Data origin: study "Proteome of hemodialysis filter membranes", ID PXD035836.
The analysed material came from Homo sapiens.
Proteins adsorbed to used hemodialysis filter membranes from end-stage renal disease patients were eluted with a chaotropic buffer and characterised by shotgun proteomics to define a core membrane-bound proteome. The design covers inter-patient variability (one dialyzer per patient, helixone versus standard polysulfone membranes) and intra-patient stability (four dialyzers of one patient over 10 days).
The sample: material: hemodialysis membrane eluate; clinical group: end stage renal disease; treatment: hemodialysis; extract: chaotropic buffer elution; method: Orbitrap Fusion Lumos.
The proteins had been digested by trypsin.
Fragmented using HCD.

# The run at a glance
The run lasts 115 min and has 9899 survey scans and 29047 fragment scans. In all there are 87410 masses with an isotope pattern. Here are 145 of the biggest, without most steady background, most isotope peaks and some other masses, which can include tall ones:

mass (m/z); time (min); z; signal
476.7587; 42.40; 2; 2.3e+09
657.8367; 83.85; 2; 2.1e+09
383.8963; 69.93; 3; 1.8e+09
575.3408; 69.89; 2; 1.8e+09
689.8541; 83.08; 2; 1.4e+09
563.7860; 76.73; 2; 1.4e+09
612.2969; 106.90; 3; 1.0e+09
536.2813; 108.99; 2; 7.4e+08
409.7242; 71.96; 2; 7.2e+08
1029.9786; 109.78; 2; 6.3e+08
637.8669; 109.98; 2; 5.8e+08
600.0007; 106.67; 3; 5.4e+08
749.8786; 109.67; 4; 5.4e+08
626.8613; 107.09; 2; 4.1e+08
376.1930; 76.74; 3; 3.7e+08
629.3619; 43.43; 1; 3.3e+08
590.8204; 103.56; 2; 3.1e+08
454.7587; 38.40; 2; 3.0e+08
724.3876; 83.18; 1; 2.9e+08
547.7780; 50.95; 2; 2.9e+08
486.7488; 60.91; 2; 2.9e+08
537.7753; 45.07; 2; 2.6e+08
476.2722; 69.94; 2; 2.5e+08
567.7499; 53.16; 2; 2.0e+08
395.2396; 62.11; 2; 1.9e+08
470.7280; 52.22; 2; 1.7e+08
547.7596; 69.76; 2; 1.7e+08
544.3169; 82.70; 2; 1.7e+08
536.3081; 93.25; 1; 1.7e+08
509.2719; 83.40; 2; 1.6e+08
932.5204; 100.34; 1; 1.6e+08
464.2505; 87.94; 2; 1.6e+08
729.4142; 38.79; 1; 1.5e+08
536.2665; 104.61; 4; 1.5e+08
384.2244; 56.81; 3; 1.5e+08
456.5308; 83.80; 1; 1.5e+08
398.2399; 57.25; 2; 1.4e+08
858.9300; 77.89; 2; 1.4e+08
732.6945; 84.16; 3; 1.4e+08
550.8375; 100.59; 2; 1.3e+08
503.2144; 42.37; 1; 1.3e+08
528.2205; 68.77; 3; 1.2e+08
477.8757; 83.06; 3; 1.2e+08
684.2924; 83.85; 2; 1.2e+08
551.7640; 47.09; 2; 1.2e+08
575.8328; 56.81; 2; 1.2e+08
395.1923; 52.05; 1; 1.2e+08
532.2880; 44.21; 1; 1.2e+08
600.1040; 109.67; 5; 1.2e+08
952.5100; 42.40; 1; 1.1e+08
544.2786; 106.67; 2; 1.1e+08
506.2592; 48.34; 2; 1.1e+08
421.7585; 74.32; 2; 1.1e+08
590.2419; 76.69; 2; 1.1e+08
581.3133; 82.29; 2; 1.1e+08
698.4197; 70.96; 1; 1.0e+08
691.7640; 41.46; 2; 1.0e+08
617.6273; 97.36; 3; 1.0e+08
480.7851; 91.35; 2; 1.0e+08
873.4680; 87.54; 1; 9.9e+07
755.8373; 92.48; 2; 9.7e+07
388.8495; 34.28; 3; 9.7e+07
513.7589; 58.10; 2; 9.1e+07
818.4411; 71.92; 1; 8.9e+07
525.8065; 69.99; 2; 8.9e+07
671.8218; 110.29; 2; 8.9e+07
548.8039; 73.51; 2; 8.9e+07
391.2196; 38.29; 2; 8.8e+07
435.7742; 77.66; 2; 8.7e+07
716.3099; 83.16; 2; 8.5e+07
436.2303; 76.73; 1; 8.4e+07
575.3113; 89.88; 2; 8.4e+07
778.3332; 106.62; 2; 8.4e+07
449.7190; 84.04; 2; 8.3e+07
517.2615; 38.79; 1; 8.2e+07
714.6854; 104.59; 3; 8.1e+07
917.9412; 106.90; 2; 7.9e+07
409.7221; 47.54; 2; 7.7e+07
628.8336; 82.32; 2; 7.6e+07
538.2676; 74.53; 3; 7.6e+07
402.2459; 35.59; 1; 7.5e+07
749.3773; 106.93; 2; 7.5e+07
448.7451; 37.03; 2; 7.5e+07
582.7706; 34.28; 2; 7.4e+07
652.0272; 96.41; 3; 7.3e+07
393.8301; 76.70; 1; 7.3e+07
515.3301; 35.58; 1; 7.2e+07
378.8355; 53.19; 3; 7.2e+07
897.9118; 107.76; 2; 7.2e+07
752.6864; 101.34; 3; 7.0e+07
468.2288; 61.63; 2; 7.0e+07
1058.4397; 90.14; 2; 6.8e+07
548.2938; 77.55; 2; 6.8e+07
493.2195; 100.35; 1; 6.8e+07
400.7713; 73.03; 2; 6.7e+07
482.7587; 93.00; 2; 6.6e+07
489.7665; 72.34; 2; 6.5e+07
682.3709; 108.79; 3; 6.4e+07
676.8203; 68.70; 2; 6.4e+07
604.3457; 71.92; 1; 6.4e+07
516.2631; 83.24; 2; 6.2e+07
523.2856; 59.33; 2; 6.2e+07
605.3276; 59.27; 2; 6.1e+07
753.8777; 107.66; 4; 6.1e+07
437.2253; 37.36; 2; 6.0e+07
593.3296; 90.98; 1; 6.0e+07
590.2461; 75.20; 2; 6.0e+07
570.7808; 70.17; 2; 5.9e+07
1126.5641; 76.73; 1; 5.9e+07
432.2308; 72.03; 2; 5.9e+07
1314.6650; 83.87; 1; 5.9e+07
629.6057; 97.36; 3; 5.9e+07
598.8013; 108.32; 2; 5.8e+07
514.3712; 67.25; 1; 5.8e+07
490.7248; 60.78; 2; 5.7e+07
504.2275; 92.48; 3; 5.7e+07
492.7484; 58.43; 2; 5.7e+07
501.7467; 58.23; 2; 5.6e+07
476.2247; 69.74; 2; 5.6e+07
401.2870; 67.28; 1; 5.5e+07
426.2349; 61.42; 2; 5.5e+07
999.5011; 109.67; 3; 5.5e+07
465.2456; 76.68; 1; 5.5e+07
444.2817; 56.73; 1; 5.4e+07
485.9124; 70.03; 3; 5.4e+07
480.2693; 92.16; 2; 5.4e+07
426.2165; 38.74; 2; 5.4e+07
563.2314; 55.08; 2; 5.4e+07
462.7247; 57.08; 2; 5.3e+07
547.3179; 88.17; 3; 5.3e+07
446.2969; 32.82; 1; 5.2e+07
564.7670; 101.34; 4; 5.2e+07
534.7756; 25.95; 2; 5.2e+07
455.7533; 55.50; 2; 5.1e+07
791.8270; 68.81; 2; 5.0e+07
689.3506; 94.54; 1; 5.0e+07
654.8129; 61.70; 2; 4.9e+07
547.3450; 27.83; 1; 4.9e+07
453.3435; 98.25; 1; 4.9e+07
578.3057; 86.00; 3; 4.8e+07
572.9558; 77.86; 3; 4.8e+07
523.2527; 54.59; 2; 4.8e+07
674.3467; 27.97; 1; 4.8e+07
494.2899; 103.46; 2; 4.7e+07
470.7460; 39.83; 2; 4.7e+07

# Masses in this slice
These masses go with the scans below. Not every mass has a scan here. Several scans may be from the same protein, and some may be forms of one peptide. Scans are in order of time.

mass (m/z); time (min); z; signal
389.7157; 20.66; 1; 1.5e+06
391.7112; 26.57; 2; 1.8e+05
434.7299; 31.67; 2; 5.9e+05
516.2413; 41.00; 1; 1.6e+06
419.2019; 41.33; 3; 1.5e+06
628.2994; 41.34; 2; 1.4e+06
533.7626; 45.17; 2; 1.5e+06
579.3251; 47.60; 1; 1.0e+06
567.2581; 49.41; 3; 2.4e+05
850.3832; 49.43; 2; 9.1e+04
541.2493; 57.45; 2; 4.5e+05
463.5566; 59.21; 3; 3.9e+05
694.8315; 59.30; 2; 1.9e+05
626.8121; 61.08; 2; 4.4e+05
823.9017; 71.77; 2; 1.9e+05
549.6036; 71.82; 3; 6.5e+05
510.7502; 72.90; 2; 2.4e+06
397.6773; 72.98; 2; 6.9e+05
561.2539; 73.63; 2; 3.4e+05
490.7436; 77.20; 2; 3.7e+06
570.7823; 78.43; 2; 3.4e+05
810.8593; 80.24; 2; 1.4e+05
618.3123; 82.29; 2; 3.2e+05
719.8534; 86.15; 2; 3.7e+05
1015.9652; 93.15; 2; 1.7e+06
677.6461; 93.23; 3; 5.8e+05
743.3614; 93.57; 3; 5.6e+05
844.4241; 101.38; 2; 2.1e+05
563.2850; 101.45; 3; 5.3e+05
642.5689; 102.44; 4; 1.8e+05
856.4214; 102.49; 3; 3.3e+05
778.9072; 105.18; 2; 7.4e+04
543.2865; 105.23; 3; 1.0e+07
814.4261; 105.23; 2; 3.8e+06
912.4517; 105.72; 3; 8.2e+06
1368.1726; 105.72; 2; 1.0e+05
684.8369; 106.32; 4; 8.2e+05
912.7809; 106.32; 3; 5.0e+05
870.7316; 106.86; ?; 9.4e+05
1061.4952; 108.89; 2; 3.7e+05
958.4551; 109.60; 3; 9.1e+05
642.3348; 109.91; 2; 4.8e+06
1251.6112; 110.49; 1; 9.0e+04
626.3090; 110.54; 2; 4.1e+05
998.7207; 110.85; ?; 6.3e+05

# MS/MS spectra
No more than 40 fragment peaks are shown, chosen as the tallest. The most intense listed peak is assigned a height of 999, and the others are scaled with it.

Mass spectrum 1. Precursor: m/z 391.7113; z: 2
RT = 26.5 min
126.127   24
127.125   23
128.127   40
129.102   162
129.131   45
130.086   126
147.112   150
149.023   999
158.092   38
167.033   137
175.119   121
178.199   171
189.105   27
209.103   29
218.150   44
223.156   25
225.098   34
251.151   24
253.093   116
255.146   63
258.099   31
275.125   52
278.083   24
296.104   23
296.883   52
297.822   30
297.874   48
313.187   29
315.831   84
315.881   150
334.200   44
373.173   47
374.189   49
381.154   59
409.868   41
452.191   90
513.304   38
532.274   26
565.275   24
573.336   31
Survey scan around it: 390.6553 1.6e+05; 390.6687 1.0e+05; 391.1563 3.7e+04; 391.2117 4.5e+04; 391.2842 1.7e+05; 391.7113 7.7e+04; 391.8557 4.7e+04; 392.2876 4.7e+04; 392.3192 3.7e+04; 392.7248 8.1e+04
Peptide candidates:
  DHQALAK: 99%
Peak identities: 129.10 [y1-18], 147.11 [y1], 130.09 [y1-17], 253.09 [b2], 452.19 [b4], 381.15 [b3], 218.15 [y2], 334.20 [y6^2], 513.30 [y5-17], 225.10 [a2], 313.19 [internal-QAL], 565.28 [b5]

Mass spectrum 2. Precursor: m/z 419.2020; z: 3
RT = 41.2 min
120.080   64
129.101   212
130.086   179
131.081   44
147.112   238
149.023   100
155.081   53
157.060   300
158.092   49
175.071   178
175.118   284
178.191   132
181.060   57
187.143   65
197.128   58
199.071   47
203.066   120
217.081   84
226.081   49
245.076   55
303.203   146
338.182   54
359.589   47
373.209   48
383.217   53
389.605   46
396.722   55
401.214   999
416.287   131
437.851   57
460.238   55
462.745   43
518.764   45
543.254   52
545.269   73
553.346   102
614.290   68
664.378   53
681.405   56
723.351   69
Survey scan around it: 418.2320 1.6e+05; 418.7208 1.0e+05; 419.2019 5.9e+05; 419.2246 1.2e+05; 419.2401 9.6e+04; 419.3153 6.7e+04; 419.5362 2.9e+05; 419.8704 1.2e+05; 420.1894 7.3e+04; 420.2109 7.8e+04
Peptide candidates:
  SDENEQHLGVK: 99%
Peak identities: 147.11 [y1], 129.10 [y1-18], 130.09 [y1-17], 175.07 [a2], 303.20 [y3], 416.29 [y4], 203.07 [b2], 553.35 [y5], 681.41 [y6], 396.72 [y7-18^2], 664.38 [y6-17], 518.76 [y9-17^2], 462.75 [y8^2]

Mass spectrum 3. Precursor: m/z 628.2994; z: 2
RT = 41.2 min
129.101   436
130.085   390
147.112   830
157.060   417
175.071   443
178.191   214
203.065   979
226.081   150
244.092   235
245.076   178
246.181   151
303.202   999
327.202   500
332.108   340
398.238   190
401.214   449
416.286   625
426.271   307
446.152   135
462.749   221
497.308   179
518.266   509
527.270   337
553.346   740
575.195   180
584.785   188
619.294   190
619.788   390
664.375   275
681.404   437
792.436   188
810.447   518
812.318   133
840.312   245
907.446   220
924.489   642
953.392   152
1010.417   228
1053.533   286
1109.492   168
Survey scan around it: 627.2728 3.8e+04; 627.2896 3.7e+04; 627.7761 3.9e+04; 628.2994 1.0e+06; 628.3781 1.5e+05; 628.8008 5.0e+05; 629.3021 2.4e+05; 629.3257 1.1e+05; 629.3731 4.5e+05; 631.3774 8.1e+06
The same neutral mass as scan 2, in a different charge state and at about the same time. Shared peaks include scan 2's b2, y1, y3, y4, y5, y6 and y8^2.
Peptide candidates:
  SDENEQHLGVK: 99%
Peak identities: 303.20 [y3], 203.07 [b2], 147.11 [y1], 553.35 [y5], 924.49 [y8], 416.29 [y4], 810.45 [y7], 518.27 [y9-18^2], 175.07 [a2], 681.40 [y6], 129.10 [y1-18], 130.09 [y1-17], 619.79 [precursor-17^2], 332.11 [b3], 527.27 [y9^2], 1053.53 [y9], 664.38 [y6-17], 840.31 [b7], 244.09 [internal-EN], 1010.42 [b9], 462.75 [y8^2], 619.29 [precursor-18^2], 584.79 [y10^2], 792.44 [y7-18], 575.20 [b5], 245.08 [internal-DE], 1109.49 [b10], 953.39 [b8], 246.18 [y2], 226.08 [internal-EN-18], 446.15 [b4], 812.32 [a7]

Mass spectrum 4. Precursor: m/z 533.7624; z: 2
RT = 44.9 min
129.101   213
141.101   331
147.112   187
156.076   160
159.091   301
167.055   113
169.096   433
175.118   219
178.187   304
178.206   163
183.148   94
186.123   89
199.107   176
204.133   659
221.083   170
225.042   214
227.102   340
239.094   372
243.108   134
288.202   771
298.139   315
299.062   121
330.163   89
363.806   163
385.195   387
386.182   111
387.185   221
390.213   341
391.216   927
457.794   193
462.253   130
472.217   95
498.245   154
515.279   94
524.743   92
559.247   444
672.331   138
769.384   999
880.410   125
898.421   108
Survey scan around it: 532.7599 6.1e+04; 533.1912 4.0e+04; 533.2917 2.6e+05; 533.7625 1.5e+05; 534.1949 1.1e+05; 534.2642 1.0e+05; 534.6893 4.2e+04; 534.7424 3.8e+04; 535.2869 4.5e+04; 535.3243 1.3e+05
Peptide candidates:
  APEPISTQSH: 99%
Peak identities: 769.38 [y7], 559.25 [y5], 169.10 [b2], 385.20 [y7^2], 141.10 [a2], 298.14 [b3], 156.08 [y1], 498.25 [y9^2], 672.33 [y6], 243.11 [y2], 880.41 [y8-18], 898.42 [y8], 472.22 [y4]

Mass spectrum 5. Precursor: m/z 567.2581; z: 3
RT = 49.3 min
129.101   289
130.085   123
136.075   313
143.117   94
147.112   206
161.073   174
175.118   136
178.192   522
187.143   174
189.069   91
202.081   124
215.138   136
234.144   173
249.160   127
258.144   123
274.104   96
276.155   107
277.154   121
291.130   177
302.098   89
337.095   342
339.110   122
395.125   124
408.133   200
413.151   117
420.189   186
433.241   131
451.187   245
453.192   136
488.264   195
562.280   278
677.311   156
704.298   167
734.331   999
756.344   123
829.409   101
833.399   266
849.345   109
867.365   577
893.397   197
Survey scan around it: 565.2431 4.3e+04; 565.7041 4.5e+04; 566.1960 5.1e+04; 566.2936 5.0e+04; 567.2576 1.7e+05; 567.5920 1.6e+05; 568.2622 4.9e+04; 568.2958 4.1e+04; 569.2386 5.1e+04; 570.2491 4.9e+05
Peptide candidates:
  GMGQKDSYVGDEAQSK: 99%
Peak identities: 734.33 [y7], 867.37 [b8], 136.08 [immonium Y], 129.10 [y1-18], 562.28 [y5], 833.40 [y8], 147.11 [y1], 161.07 [a2], 234.14 [y2], 704.30 [b7], 677.31 [y6], 433.24 [y4], 130.09 [y1-17], 756.34 [y14^2], 849.35 [b8-18], 189.07 [b2], 302.10 [internal-GDE]

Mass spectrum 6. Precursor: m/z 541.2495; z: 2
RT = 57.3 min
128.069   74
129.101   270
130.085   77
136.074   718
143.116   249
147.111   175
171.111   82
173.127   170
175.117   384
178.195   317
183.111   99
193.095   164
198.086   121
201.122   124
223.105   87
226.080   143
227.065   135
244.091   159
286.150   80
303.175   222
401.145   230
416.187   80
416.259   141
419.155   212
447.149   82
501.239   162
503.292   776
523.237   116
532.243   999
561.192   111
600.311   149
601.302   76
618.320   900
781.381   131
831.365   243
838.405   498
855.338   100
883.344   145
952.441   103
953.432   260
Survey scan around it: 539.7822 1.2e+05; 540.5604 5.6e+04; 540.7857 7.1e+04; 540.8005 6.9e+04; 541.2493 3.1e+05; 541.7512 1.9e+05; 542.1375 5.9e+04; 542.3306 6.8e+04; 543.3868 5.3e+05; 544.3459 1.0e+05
Peptide candidates:
  QDGYDSLQR: 99%
Peak identities: 532.24 [precursor-18^2], 618.32 [y5], 503.29 [y4], 136.07 [immonium Y], 838.41 [y7], 175.12 [y1], 953.43 [y8], 303.18 [y2], 173.13 [internal-SL-28], 244.09 [b2], 600.31 [y5-18], 226.08 [b2-18], 416.26 [y3], 227.07 [b2-17], 781.38 [y6], 201.12 [internal-SL], 561.19 [b5-18], 183.11 [internal-SL-18], 447.15 [b4-17], 286.15 [y2-17], 601.30 [y5-17]

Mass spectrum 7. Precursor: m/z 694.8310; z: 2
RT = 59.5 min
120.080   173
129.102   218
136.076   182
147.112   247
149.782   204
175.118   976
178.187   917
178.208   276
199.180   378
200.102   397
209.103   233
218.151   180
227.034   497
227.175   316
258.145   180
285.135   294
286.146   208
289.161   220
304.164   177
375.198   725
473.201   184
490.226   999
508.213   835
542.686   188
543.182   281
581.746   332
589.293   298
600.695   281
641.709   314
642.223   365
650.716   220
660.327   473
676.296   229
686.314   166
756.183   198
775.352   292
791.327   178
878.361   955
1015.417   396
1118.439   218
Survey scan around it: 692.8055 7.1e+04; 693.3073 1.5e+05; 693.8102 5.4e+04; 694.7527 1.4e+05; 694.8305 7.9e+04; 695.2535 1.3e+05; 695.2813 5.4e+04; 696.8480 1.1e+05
Peptide candidates:
  ILFHSDNSGENR: 99%
Peak identities: 175.12 [y1], 878.36 [y8], 508.21 [y9^2], 1015.42 [y9], 199.18 [a2], 581.75 [y10^2], 227.18 [b2], 676.30 [y6], 289.16 [y2], 791.33 [y7], 120.08 [immonium F], 686.31 [precursor-17^2]

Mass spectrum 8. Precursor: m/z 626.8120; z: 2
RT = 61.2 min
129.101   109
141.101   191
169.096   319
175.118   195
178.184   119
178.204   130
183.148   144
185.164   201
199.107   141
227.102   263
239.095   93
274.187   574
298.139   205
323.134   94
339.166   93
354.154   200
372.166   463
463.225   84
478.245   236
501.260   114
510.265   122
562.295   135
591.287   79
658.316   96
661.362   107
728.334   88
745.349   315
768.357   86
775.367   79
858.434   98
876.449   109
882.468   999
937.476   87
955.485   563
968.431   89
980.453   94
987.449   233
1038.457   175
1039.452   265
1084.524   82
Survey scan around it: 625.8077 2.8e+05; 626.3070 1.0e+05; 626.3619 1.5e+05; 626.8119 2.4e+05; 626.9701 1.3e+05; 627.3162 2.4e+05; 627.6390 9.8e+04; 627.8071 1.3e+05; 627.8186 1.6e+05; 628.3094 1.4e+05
Against scan 4, this peptide measures about 186.10 Da heavier. The peaks in common include that scan's b2 and b3. Moved by the same mass, divided by the ion's charge: scan 4's y4 to 658.32 (y6 here), y5 to 745.35 (y7 here), y6 to 858.43 (y8 here), y7 to 955.49 (y9 here), y7^2 to 478.25 (y9^2 here).
Peptide candidates:
  APEPISTQSHSV: 99%
Peak identities: 955.49 [y9], 169.10 [b2], 745.35 [y7], 478.25 [y9^2], 298.14 [b3], 141.10 [a2], 858.43 [y8], 658.32 [y6], 937.48 [y9-18], 1084.52 [y10], 591.29 [y11^2]

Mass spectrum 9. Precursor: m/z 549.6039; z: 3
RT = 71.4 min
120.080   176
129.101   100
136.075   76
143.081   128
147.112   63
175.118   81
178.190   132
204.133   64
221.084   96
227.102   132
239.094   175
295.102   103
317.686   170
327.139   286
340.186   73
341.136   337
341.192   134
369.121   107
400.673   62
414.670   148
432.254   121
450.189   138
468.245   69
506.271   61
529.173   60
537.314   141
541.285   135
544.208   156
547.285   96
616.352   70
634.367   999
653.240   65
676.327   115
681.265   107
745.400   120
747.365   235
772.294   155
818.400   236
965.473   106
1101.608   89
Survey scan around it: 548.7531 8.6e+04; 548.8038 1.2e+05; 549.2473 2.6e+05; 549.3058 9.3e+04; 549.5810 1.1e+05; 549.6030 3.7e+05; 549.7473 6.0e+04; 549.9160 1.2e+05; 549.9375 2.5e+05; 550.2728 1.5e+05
Peptide candidates:
  AAGNECPELQPPVHGK: 99%
Peak identities: 634.37 [y6], 317.69 [y6^2], 772.29 [b8], 537.31 [y5], 341.19 [y3], 143.08 [b2], 745.40 [y7-17], 129.10 [y1-18], 1101.61 [y10], 340.19 [internal-PEL], 468.25 [internal-PELQ], 204.13 [y2], 147.11 [y1], 529.17 [b6-17]

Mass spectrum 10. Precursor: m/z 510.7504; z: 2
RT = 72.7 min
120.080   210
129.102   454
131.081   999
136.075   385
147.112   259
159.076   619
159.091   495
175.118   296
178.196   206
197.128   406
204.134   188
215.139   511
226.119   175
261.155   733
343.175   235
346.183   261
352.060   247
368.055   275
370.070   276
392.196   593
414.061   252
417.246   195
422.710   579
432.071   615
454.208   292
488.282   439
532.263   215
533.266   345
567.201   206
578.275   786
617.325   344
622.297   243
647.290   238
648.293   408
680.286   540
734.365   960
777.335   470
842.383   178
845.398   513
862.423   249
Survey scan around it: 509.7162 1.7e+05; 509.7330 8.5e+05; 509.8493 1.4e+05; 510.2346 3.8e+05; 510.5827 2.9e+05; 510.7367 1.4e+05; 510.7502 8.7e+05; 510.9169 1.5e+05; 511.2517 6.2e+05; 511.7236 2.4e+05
Peptide candidates:
  SAQGVWMNK: 99%
Peak identities: 131.08 [a2], 734.37 [y6], 578.28 [y4], 261.16 [y2], 159.08 [b2], 392.20 [y3], 845.40 [y7-17], 159.09 [immonium W], 129.10 [y1-18], 147.11 [y1], 862.42 [y7], 343.18 [internal-GVW]

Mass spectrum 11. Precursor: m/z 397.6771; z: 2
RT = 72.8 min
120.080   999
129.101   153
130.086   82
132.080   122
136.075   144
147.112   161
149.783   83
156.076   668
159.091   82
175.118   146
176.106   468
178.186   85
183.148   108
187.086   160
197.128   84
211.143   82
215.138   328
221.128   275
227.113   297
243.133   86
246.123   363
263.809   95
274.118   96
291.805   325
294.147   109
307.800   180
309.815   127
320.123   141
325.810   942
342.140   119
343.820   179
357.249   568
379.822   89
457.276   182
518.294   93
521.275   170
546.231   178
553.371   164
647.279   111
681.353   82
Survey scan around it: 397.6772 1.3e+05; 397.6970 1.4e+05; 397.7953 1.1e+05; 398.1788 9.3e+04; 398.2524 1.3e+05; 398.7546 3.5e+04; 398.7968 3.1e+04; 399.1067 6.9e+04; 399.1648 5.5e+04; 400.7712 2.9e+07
Peptide candidates:
  FTGFDAH: 98%
Peak identities: 120.08 [immonium F], 156.08 [y1], 227.11 [y2], 221.13 [a2], 546.23 [y5], 320.12 [internal-GFD], 342.14 [y3], 647.28 [y6]

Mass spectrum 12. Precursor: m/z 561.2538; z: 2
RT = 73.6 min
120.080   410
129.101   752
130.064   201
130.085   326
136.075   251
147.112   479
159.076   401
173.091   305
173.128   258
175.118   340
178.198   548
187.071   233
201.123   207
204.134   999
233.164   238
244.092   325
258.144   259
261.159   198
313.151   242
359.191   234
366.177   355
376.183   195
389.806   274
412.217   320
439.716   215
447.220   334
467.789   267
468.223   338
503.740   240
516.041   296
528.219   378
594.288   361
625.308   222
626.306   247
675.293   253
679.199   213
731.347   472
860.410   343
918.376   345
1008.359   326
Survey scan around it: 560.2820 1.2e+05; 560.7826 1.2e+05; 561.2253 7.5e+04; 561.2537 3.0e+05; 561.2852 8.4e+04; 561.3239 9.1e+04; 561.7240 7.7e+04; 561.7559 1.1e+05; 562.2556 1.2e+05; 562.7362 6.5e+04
Peptide candidates:
  DAGFHFAGDGK: 99%
Peak identities: 204.13 [y2], 129.10 [y1-18], 147.11 [y1], 731.35 [y7], 120.08 [immonium F], 159.08 [a2], 528.22 [b5], 594.29 [y6], 366.18 [y7^2], 918.38 [b9], 860.41 [y8-18], 468.22 [y9^2], 447.22 [y5], 130.09 [y1-17], 244.09 [b3], 675.29 [b6], 503.74 [y10^2], 187.07 [b2], 439.72 [y8^2], 376.18 [y4]

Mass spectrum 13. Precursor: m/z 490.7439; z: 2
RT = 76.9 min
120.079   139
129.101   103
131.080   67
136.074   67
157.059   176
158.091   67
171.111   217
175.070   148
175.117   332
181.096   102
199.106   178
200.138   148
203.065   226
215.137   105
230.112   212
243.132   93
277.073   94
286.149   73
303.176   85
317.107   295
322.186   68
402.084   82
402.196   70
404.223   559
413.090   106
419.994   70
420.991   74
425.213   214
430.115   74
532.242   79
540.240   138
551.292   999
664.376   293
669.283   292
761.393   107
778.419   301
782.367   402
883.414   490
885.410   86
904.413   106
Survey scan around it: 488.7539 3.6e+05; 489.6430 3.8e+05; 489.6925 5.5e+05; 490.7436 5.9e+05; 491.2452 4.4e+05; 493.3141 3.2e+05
Peptide candidates:
  SDNLFTQR: 99%
Peak identities: 551.29 [y4], 404.22 [y3], 175.12 [y1], 778.42 [y6], 317.11 [b3], 664.38 [y5], 203.07 [b2], 230.11 [internal-TQ], 175.07 [a2], 120.08 [immonium F], 761.39 [y6-17], 303.18 [y2], 286.15 [y2-17], 158.09 [y1-17]

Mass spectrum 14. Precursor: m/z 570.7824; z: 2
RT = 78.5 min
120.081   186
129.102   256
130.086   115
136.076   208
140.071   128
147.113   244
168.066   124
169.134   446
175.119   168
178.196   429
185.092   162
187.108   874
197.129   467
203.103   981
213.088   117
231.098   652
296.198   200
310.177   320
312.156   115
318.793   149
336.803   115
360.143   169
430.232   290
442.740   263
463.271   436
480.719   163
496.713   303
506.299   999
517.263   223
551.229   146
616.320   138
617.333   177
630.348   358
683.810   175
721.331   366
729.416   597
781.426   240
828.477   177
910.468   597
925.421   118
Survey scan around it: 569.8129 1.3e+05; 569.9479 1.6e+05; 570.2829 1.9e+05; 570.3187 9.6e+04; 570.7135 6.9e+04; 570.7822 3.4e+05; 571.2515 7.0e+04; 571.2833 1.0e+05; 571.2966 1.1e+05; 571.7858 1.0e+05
Peptide candidates:
  TEEFQPVYK: 99%
Peak identities: 506.30 [y4], 203.10 [a2], 231.10 [b2], 910.47 [y7], 197.13 [internal-PV], 169.13 [internal-PV-28], 310.18 [y2], 129.10 [y1-18], 147.11 [y1], 781.43 [y6], 136.08 [immonium Y], 120.08 [immonium F], 617.33 [y5-17], 360.14 [b3], 213.09 [b2-18], 130.09 [y1-17]

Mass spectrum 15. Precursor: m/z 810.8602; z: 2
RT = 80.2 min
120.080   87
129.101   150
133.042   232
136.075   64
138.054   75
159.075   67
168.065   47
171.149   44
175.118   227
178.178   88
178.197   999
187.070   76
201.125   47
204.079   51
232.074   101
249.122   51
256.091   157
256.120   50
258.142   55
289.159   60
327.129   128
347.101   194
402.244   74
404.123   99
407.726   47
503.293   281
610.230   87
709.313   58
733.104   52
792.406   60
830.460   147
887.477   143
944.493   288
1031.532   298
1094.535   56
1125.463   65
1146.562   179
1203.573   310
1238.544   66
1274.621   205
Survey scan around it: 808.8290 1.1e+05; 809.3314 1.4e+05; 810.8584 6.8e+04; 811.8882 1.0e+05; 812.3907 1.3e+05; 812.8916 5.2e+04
Peptide candidates:
  DAC[Carbamidomethyl]AGDSGGPMVTLNR: 99%
Peak identities: 1203.57 [y12], 1031.53 [y10], 944.49 [y9], 503.29 [y4], 133.04 [immonium C(cam)], 175.12 [y1], 1274.62 [y13], 347.10 [b3], 1146.56 [y11], 830.46 [y7], 887.48 [y8], 232.07 [internal-AC[Carbamidomethyl]], 404.12 [internal-C[Carbamidomethyl]AGD], 187.07 [b2], 402.24 [y3], 159.08 [a2], 289.16 [y2], 709.31 [y14-17^2], 204.08 [internal-AC[Carbamidomethyl]-28], 201.13 [internal-VT]

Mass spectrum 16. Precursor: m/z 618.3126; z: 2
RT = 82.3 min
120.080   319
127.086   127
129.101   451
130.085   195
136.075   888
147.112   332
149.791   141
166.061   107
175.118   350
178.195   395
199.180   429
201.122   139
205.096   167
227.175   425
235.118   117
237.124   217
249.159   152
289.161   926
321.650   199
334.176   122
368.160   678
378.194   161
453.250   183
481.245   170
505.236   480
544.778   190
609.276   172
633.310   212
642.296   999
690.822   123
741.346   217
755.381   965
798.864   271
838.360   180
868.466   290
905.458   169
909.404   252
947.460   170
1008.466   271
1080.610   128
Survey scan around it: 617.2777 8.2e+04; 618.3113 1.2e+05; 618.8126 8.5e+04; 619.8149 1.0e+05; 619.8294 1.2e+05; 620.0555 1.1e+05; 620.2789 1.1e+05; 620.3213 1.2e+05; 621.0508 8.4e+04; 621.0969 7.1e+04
Peptide candidates:
  FGYILHTDNR: 99%
Peak identities: 642.30 [y5], 755.38 [y6], 289.16 [y2], 136.08 [immonium Y], 368.16 [b3], 505.24 [y4], 199.18 [internal-IL-28], 227.18 [internal-IL], 175.12 [y1], 120.08 [immonium F], 868.47 [y7], 321.65 [y5^2], 544.78 [y9^2], 453.25 [a4], 481.25 [b4], 947.46 [b8], 205.10 [b2], 378.19 [y6^2], 334.18 [internal-GYI]

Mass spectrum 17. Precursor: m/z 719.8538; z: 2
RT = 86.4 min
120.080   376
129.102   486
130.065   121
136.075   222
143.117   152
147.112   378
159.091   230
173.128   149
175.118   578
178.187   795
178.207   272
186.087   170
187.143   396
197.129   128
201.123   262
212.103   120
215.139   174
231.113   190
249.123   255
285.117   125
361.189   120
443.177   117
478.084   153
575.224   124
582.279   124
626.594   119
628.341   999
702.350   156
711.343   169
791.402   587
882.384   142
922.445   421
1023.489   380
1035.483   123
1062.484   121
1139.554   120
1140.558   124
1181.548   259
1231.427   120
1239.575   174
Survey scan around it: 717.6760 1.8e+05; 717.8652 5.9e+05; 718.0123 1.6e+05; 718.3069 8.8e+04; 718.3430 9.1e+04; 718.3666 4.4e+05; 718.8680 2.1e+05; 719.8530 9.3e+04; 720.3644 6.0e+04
Peptide candidates:
  LSGGTTMYPGIADR: 99%
Peak identities: 628.34 [y6], 791.40 [y7], 175.12 [y1], 922.45 [y8], 1023.49 [y9], 201.12 [b2], 1181.55 [y11], 136.08 [immonium Y], 711.34 [precursor-17^2], 173.13 [a2], 582.28 [y11-18^2], 361.19 [y3]

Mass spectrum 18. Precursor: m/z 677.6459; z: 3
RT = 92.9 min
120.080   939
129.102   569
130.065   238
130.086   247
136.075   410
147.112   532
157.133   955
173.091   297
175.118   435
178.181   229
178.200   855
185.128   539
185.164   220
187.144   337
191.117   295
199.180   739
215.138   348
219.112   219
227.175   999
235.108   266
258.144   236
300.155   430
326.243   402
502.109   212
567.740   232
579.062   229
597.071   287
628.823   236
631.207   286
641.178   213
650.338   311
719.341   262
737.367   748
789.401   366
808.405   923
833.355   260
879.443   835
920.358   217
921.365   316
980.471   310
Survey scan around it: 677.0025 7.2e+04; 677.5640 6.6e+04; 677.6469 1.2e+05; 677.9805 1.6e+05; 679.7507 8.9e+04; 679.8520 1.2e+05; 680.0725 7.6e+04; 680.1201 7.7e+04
Peptide candidates:
  ALDFEQEM[Oxidation]ATAASSSSLEK: 99%
Peak identities: 157.13 [a2], 120.08 [immonium F], 808.41 [y8], 879.44 [y9], 737.37 [y7], 129.10 [y1-18], 185.13 [b2], 147.11 [y1], 300.16 [b3], 650.34 [y6], 980.47 [y10], 173.09 [internal-AT], 719.34 [y14-18^2], 833.36 [b7], 130.09 [y1-17], 258.14 [y2-18]

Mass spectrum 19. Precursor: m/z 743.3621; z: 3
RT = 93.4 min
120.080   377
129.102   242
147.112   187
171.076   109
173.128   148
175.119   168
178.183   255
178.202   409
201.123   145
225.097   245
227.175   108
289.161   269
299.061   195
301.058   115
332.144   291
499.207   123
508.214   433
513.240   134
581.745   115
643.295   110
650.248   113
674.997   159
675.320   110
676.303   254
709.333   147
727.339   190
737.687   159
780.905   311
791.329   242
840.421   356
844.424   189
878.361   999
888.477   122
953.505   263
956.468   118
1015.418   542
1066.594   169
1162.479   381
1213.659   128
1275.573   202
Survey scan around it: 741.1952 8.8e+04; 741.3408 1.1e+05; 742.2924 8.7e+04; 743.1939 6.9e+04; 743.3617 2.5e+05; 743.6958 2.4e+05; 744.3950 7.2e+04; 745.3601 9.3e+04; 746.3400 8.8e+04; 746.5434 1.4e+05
Compared with scan 7, the neutral mass is about 839.42 Da heavier. The peaks in common include that scan's y1, y2, y6, y7, y8, y9, y9^2 and y10^2. Moved by the same mass: that scan's b2 to 1066.59 (b10 here).
Peptide candidates:
  STQSHSVLILFHSDNSGENR: 99%
Peak identities: 878.36 [y8], 1015.42 [y9], 508.21 [y9^2], 1162.48 [y10], 120.08 [immonium F], 840.42 [b8], 289.16 [y2], 953.51 [b9], 676.30 [y6], 225.10 [internal-SH], 791.33 [y7], 1275.57 [y11], 727.34 [b7], 844.42 [y15^2], 1066.59 [b10], 175.12 [y1], 737.69 [precursor-17^3], 709.33 [b7-18], 1213.66 [b11], 499.21 [y9-18^2], 956.47 [y17^2], 581.75 [y10^2], 171.08 [b2-18], 227.18 [internal-LI]

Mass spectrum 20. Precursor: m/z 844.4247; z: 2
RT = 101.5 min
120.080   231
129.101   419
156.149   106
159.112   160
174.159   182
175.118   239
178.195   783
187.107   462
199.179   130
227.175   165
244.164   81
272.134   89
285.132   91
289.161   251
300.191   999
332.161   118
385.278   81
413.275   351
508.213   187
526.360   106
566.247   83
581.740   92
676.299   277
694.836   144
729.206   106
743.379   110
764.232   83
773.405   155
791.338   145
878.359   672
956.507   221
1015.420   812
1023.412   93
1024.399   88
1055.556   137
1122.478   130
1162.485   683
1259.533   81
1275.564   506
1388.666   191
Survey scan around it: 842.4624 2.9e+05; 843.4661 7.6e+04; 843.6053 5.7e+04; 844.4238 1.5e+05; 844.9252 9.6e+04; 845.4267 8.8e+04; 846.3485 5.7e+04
Against scan 7, this peptide measures about 299.19 Da heavier. Recurring here: scan 7's y1, y2, y6, y7, y8, y9, y9^2 and y10^2. Shifted by that mass: that scan's b2 to 526.36 (b5 here).
Peptide candidates:
  SVLILFHSDNSGENR: 99%
Peak identities: 300.19 [b3], 1015.42 [y9], 1162.49 [y10], 878.36 [y8], 1275.56 [y11], 187.11 [b2], 413.28 [b4], 676.30 [y6], 289.16 [y2], 175.12 [y1], 120.08 [immonium F], 1388.67 [y12], 508.21 [y9^2], 227.18 [internal-LI], 159.11 [a2], 791.34 [y7], 694.84 [y12^2], 199.18 [internal-LI-28], 526.36 [b5], 581.74 [y10^2], 285.13 [internal-FH], 272.13 [y2-17], 385.28 [a4]

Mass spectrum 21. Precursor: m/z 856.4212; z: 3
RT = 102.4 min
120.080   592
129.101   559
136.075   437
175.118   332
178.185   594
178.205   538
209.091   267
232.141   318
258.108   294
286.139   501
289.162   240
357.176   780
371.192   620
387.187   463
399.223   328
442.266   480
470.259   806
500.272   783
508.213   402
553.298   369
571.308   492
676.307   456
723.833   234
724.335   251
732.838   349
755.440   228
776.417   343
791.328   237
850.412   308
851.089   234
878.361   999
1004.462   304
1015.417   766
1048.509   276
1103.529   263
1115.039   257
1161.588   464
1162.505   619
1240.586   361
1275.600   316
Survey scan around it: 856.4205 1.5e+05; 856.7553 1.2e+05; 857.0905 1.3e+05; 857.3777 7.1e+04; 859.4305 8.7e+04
Relative to scan 19, this peptide measures about 339.18 Da heavier. Recurring here: scan 19's y1, y2, y6, y7, y8, y9 and y9^2.
Peptide candidates:
  EPISTQSHSVLILFHSDNSGENR: 90%
Peak identities: 878.36 [y8], 1015.42 [y9], 120.08 [immonium F], 1161.59 [b11-18], 676.31 [y6], 508.21 [y9^2], 175.12 [y1], 399.22 [internal-PIST], 850.41 [precursor-18^3], 1048.51 [b10-18], 209.09 [b2-18], 289.16 [y2], 791.33 [y7]

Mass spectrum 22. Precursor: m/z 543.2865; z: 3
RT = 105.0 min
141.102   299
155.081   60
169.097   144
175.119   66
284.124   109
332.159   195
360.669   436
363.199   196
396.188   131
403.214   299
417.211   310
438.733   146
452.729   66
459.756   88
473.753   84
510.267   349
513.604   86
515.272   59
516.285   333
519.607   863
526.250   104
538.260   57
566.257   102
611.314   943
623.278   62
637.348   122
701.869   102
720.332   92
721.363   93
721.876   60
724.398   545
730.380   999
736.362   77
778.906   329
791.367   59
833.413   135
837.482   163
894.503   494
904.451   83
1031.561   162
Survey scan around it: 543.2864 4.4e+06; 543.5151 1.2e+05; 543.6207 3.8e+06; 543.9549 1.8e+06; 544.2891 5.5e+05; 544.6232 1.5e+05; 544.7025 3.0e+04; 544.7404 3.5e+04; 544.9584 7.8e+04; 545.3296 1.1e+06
Peptide candidates:
  APGELEHGLITFSTR: 99%
Peak identities: 730.38 [y13^2], 611.31 [y5], 519.61 [y14^3], 724.40 [y6], 894.50 [y8], 510.27 [y4], 516.29 [y9^2], 778.91 [y14^2], 141.10 [a2], 363.20 [y3], 837.48 [y7], 1031.56 [y9], 169.10 [b2], 396.19 [b8^2], 637.35 [y11^2], 284.12 [internal-PGE], 526.25 [internal-PGELE], 701.87 [y12^2], 904.45 [b9], 175.12 [y1], 452.73 [b9^2], 155.08 [internal-PG], 791.37 [b8]

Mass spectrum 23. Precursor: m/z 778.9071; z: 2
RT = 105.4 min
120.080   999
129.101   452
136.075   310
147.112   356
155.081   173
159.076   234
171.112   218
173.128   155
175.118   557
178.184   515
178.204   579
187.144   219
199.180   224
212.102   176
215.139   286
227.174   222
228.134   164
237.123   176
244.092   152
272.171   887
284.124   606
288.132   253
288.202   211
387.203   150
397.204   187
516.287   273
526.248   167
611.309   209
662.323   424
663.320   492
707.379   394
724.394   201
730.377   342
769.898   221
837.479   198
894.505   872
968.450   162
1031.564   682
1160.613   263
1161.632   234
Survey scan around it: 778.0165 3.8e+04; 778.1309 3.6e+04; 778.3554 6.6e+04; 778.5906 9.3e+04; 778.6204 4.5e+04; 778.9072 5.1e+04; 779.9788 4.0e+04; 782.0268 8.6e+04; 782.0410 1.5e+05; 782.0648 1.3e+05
Against scan 22, the neutral mass is about 71.04 Da lighter. The peaks in common include that scan's y1, y5, y6, y7, y8, y9, y9^2 and y13^2.
Peptide candidates:
  PGELEHGLITFSTR: 99%
Peak identities: 120.08 [immonium F], 894.51 [y8], 1031.56 [y9], 284.12 [b3], 175.12 [y1], 663.32 [b6], 707.38 [y6-17], 730.38 [y13^2], 215.14 [internal-IT], 516.29 [y9^2], 1160.61 [y10], 199.18 [internal-LI-28], 227.17 [internal-LI], 769.90 [precursor-18^2], 187.14 [internal-IT-28], 171.11 [internal-GL], 611.31 [y5], 724.39 [y6], 837.48 [y7], 397.20 [b4], 155.08 [b2], 526.25 [b5]

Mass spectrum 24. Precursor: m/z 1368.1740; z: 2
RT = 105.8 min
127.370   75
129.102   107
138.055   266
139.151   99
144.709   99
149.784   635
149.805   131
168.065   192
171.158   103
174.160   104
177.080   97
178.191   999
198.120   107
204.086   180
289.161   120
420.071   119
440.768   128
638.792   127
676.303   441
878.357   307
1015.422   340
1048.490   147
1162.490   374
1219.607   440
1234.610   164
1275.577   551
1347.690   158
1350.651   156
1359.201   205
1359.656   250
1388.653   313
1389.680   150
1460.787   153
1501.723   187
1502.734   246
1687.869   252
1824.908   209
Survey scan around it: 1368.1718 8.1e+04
Relative to scan 21, the neutral mass is about 168.09 Da heavier. Recurring here: that scan's y2, y6, y8 and y9.
Peptide candidates:
  APEPISTQSHSVLILFHSDNSGENR: 90%
Peak identities: 1275.58 [y11], 676.30 [y6], 1219.61 [y22^2], 1162.49 [y10], 1015.42 [y9], 1388.65 [y12], 878.36 [y8], 1687.87 [y15], 1359.66 [precursor-17^2], 1502.73 [y13 isotope], 1824.91 [y16], 1501.72 [y13], 1234.61 [b12], 1347.69 [b13], 1460.79 [b14], 1048.49 [b10], 289.16 [y2]

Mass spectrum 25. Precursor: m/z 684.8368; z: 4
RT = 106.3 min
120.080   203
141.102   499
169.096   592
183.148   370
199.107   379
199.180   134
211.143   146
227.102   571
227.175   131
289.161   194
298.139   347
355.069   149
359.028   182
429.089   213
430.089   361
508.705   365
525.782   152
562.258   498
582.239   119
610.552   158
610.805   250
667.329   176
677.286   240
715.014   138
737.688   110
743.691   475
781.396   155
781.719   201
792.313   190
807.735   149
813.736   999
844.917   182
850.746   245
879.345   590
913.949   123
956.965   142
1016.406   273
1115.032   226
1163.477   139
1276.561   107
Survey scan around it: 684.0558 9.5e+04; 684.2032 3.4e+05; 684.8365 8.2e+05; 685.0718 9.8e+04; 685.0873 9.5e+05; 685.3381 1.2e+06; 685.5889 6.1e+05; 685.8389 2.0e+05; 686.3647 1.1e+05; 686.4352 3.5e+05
Compared with scan 24, this peptide measures about 0.98 Da heavier. The peaks in common include scan 24's y2. Shifted by that mass: scan 24's y6 to 677.29, y8 to 879.35, y9 to 1016.41, y10 to 1163.48, y11 to 1276.56.
Peptide candidates:
  APEPISTQSHSVLILFHSDN[Deamidated]SGENR: 99%
Peak identities: 813.74 [y22^3], 169.10 [b2], 879.35 [y8], 227.10 [internal-PE], 141.10 [a2], 562.26 [y5], 743.69 [y20^3], 199.11 [internal-PE-28], 183.15 [internal-PI-28], 508.71 [y9^2], 298.14 [b3], 1016.41 [y9], 610.81 [y22^4 isotope], 677.29 [y6], 1115.03 [y20^2], 120.08 [immonium F], 289.16 [y2], 792.31 [y7], 844.92 [y15^2], 610.55 [y22^4], 211.14 [internal-PI], 956.97 [y17^2], 1163.48 [y10], 199.18 [internal-LI-28], 227.18 [internal-LI], 582.24 [y10^2], 1276.56 [y11]

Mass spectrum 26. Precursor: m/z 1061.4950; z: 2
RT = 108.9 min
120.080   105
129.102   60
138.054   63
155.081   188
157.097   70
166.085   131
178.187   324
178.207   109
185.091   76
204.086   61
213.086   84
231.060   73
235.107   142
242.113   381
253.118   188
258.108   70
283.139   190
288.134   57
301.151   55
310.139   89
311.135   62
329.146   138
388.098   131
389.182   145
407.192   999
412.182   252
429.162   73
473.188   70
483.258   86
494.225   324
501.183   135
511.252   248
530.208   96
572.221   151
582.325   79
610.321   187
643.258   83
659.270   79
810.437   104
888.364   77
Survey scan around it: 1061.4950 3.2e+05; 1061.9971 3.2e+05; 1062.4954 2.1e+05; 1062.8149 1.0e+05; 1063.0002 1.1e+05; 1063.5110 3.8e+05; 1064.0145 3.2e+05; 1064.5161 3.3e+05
Peptide candidates:
  ETTDTEQTPGQEVVLSPGSF: 90%
Peak identities: 407.19 [y4], 242.11 [internal-SPG], 494.23 [y5], 412.18 [internal-PGQE], 511.25 [internal-PGQEV], 283.14 [internal-PGQ], 155.08 [internal-PG], 253.12 [y2], 610.32 [internal-PGQEVV], 389.18 [y4-18], 235.11 [y2-18], 329.15 [internal-SPGS], 166.09 [y1], 120.08 [immonium F], 530.21 [b5-18], 310.14 [y3], 213.09 [b2-18], 888.36 [b8-18], 185.09 [internal-SP], 429.16 [b4-18], 258.11 [internal-EQ], 157.10 [internal-SP-28]

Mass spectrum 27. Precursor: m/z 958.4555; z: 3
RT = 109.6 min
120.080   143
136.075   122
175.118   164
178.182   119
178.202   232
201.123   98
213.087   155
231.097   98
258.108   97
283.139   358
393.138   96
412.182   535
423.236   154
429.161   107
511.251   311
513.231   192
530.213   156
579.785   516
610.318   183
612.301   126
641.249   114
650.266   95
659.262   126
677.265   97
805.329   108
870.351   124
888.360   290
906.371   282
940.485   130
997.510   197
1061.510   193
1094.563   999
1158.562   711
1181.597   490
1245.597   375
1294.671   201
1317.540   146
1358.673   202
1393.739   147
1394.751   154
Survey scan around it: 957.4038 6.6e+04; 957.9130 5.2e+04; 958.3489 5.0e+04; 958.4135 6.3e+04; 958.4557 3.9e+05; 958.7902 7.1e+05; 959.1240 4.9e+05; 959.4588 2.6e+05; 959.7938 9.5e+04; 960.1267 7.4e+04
Against scan 26, the neutral mass is about 751.37 Da heavier. Moved by the same mass: scan 26's y3 to 1061.51 (y9 here), y4 to 1158.56 (y10 here), y5 to 1245.60 (y11 here).
Peptide candidates:
  ETTDTEQTPGQEVVLSPGSFM[Oxidation]SITFR: 90%
Peak identities: 1094.56 [y10-64], 1158.56 [y10], 412.18 [internal-PGQE], 579.79 [y10^2], 1181.60 [y11-64], 1245.60 [y11], 283.14 [internal-PGQ], 511.25 [internal-PGQEV], 888.36 [b8-18], 906.37 [b8], 1358.67 [y12], 997.51 [y9-64], 1061.51 [y9], 610.32 [internal-PGQEVV], 175.12 [y1], 530.21 [b5-18], 213.09 [b2-18], 423.24 [y3], 1317.54 [b12], 120.08 [immonium F], 940.49 [y8-64], 659.26 [b6-18], 805.33 [b7], 429.16 [b4-18], 231.10 [b2], 201.12 [internal-LS], 258.11 [internal-EQ], 677.27 [b6]

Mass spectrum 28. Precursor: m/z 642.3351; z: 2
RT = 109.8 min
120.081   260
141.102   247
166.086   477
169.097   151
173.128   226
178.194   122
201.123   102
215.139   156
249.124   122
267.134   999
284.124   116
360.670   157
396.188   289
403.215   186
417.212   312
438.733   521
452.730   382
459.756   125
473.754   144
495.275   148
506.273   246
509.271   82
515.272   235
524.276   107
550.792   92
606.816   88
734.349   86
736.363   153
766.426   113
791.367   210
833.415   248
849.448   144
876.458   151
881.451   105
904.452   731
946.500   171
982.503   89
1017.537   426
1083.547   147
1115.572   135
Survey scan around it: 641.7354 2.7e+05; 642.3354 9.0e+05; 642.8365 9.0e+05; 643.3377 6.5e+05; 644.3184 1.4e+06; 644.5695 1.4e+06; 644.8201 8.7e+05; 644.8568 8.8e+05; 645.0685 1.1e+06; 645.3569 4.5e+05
Against scan 22, this peptide measures about 344.18 Da lighter. Recurring here: that scan's b2, b8, b8^2, b9 and b9^2. Moved by the same mass, divided by the ion's charge: scan 22's y4 to 166.09 (y1 here), y5 to 267.13 (y2 here), y14^2 to 606.82 (y11^2 here).
Peptide candidates:
  APGELEHGLITF: 99%
Peak identities: 267.13 [y2], 904.45 [b9], 166.09 [y1], 1017.54 [b10], 452.73 [b9^2], 396.19 [b8^2], 120.08 [immonium F], 141.10 [a2], 791.37 [b8], 215.14 [internal-IT], 876.46 [a9], 169.10 [b2], 1115.57 [y10], 249.12 [y2-18], 284.12 [internal-PGE], 550.79 [b11-18^2], 606.82 [y11^2], 734.35 [b7], 509.27 [b10^2]

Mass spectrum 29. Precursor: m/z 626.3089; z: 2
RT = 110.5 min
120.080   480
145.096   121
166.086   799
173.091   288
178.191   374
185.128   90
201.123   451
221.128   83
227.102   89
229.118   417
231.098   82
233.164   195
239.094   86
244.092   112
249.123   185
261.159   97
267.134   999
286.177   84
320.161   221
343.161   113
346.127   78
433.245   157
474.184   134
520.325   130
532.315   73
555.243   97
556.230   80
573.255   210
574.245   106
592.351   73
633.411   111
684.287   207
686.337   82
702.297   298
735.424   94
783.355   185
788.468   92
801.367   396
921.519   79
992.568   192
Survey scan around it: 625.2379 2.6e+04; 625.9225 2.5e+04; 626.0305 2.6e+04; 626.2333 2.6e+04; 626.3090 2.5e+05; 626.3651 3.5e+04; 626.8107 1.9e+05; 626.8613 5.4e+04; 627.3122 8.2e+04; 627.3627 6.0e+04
Peptide candidates:
  VETEDQVLATF: 99%
Peak identities: 267.13 [y2], 166.09 [y1], 120.08 [immonium F], 201.12 [a2], 229.12 [b2], 801.37 [b7], 702.30 [b6], 173.09 [internal-AT], 320.16 [y3-18], 684.29 [b6-18], 783.36 [b7-18], 249.12 [y2-18], 433.25 [y4-18], 474.18 [internal-TEDQ], 145.10 [internal-AT-28], 343.16 [internal-DQV], 244.09 [internal-DQ], 574.25 [b5], 185.13 [internal-LA], 286.18 [internal-LAT], 231.10 [internal-ET], 556.23 [b5-18], 346.13 [internal-TED], 532.32 [y5-18]

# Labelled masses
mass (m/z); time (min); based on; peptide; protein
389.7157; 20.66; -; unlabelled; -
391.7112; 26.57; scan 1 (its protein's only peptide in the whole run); DHQALAK; AGO2 (rests on one peptide)
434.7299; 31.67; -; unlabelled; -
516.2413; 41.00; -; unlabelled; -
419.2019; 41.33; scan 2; SDENEQHLGVK; MASP1
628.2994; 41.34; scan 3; SDENEQHLGVK; MASP1
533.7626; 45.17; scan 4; APEPISTQSH; MASP1
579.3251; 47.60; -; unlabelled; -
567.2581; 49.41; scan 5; GMGQKDSYVGDEAQSK; ACTB (or a close relative)
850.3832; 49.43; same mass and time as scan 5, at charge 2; GMGQKDSYVGDEAQSK; ACTB (or a close relative)
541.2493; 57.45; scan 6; QDGYDSLQR; CRLF3
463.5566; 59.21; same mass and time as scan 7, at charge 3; ILFHSDNSGENR; MASP1
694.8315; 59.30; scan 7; ILFHSDNSGENR; MASP1
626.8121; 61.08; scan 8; APEPISTQSHSV; MASP1
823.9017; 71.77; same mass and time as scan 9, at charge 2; AAGNECPELQPPVHGK; MASP1
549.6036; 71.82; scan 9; AAGNECPELQPPVHGK; MASP1
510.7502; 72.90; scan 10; SAQGVWMNK; MASP1
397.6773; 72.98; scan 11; FTGFDAH; MASP1
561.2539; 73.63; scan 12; DAGFHFAGDGK; ITGB1
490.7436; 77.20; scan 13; SDNLFTQR; MASP1
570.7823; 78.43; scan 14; TEEFQPVYK; ITGB1
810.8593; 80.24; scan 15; DAC[Carbamidomethyl]AGDSGGPMVTLNR; MASP1
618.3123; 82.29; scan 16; FGYILHTDNR; MASP1
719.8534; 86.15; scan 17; LSGGTTMYPGIADR; ACTB (or a close relative)
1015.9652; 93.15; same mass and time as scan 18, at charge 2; ALDFEQEM[Oxidation]ATAASSSSLEK; ACTB (or a close relative)
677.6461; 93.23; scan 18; ALDFEQEM[Oxidation]ATAASSSSLEK; ACTB (or a close relative)
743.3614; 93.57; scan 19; STQSHSVLILFHSDNSGENR; MASP1
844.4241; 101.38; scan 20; SVLILFHSDNSGENR; MASP1
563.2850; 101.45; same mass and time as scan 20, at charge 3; SVLILFHSDNSGENR; MASP1
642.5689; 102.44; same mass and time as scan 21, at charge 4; EPISTQSHSVLILFHSDNSGENR; MASP1
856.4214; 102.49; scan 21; EPISTQSHSVLILFHSDNSGENR; MASP1
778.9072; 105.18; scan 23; PGELEHGLITFSTR; MASP1
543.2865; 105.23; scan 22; APGELEHGLITFSTR; MASP1
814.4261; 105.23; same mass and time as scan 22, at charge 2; APGELEHGLITFSTR; MASP1
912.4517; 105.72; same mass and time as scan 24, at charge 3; APEPISTQSHSVLILFHSDNSGENR; MASP1
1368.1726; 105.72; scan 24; APEPISTQSHSVLILFHSDNSGENR; MASP1
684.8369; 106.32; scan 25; APEPISTQSHSVLILFHSDN[Deamidated]SGENR; MASP1
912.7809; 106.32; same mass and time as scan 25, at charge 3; APEPISTQSHSVLILFHSDN[Deamidated]SGENR; MASP1
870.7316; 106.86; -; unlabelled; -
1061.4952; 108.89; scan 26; ETTDTEQTPGQEVVLSPGSF; MASP1
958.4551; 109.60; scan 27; ETTDTEQTPGQEVVLSPGSFM[Oxidation]SITFR; MASP1
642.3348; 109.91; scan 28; APGELEHGLITF; MASP1
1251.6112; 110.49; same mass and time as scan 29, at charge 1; VETEDQVLATF; MASP1
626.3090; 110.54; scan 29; VETEDQVLATF; MASP1
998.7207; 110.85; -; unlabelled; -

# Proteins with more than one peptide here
- Scans 2, 3, 4, 7, 8, 9, 10, 11, 13, 15, 16, 19, 20, 21, 22, 23, 24, 25, 26, 27, 28 and 29: 20 peptides of Mannan-binding lectin serine protease 1 (MASP1, P48740). These scans cover residues 80-90, 94-119, 128-134, 170-179, 186-193, 264-288, 296-311, 369-383, 415-423, 526-536 and 640-655 of its 699 residues.
- Scans 5, 17 and 18: 3 peptides of Actin, cytoplasmic 1 (ACTB, P60709). These scans cover residues 46-61, 220-238 and 299-312 of its 375 residues. Each could also come from a close relative.
- Scans 12 and 14: 2 peptides of Integrin beta-1 (ITGB1, P05556). These scans cover residues 279-289 and 338-346 of its 798 residues.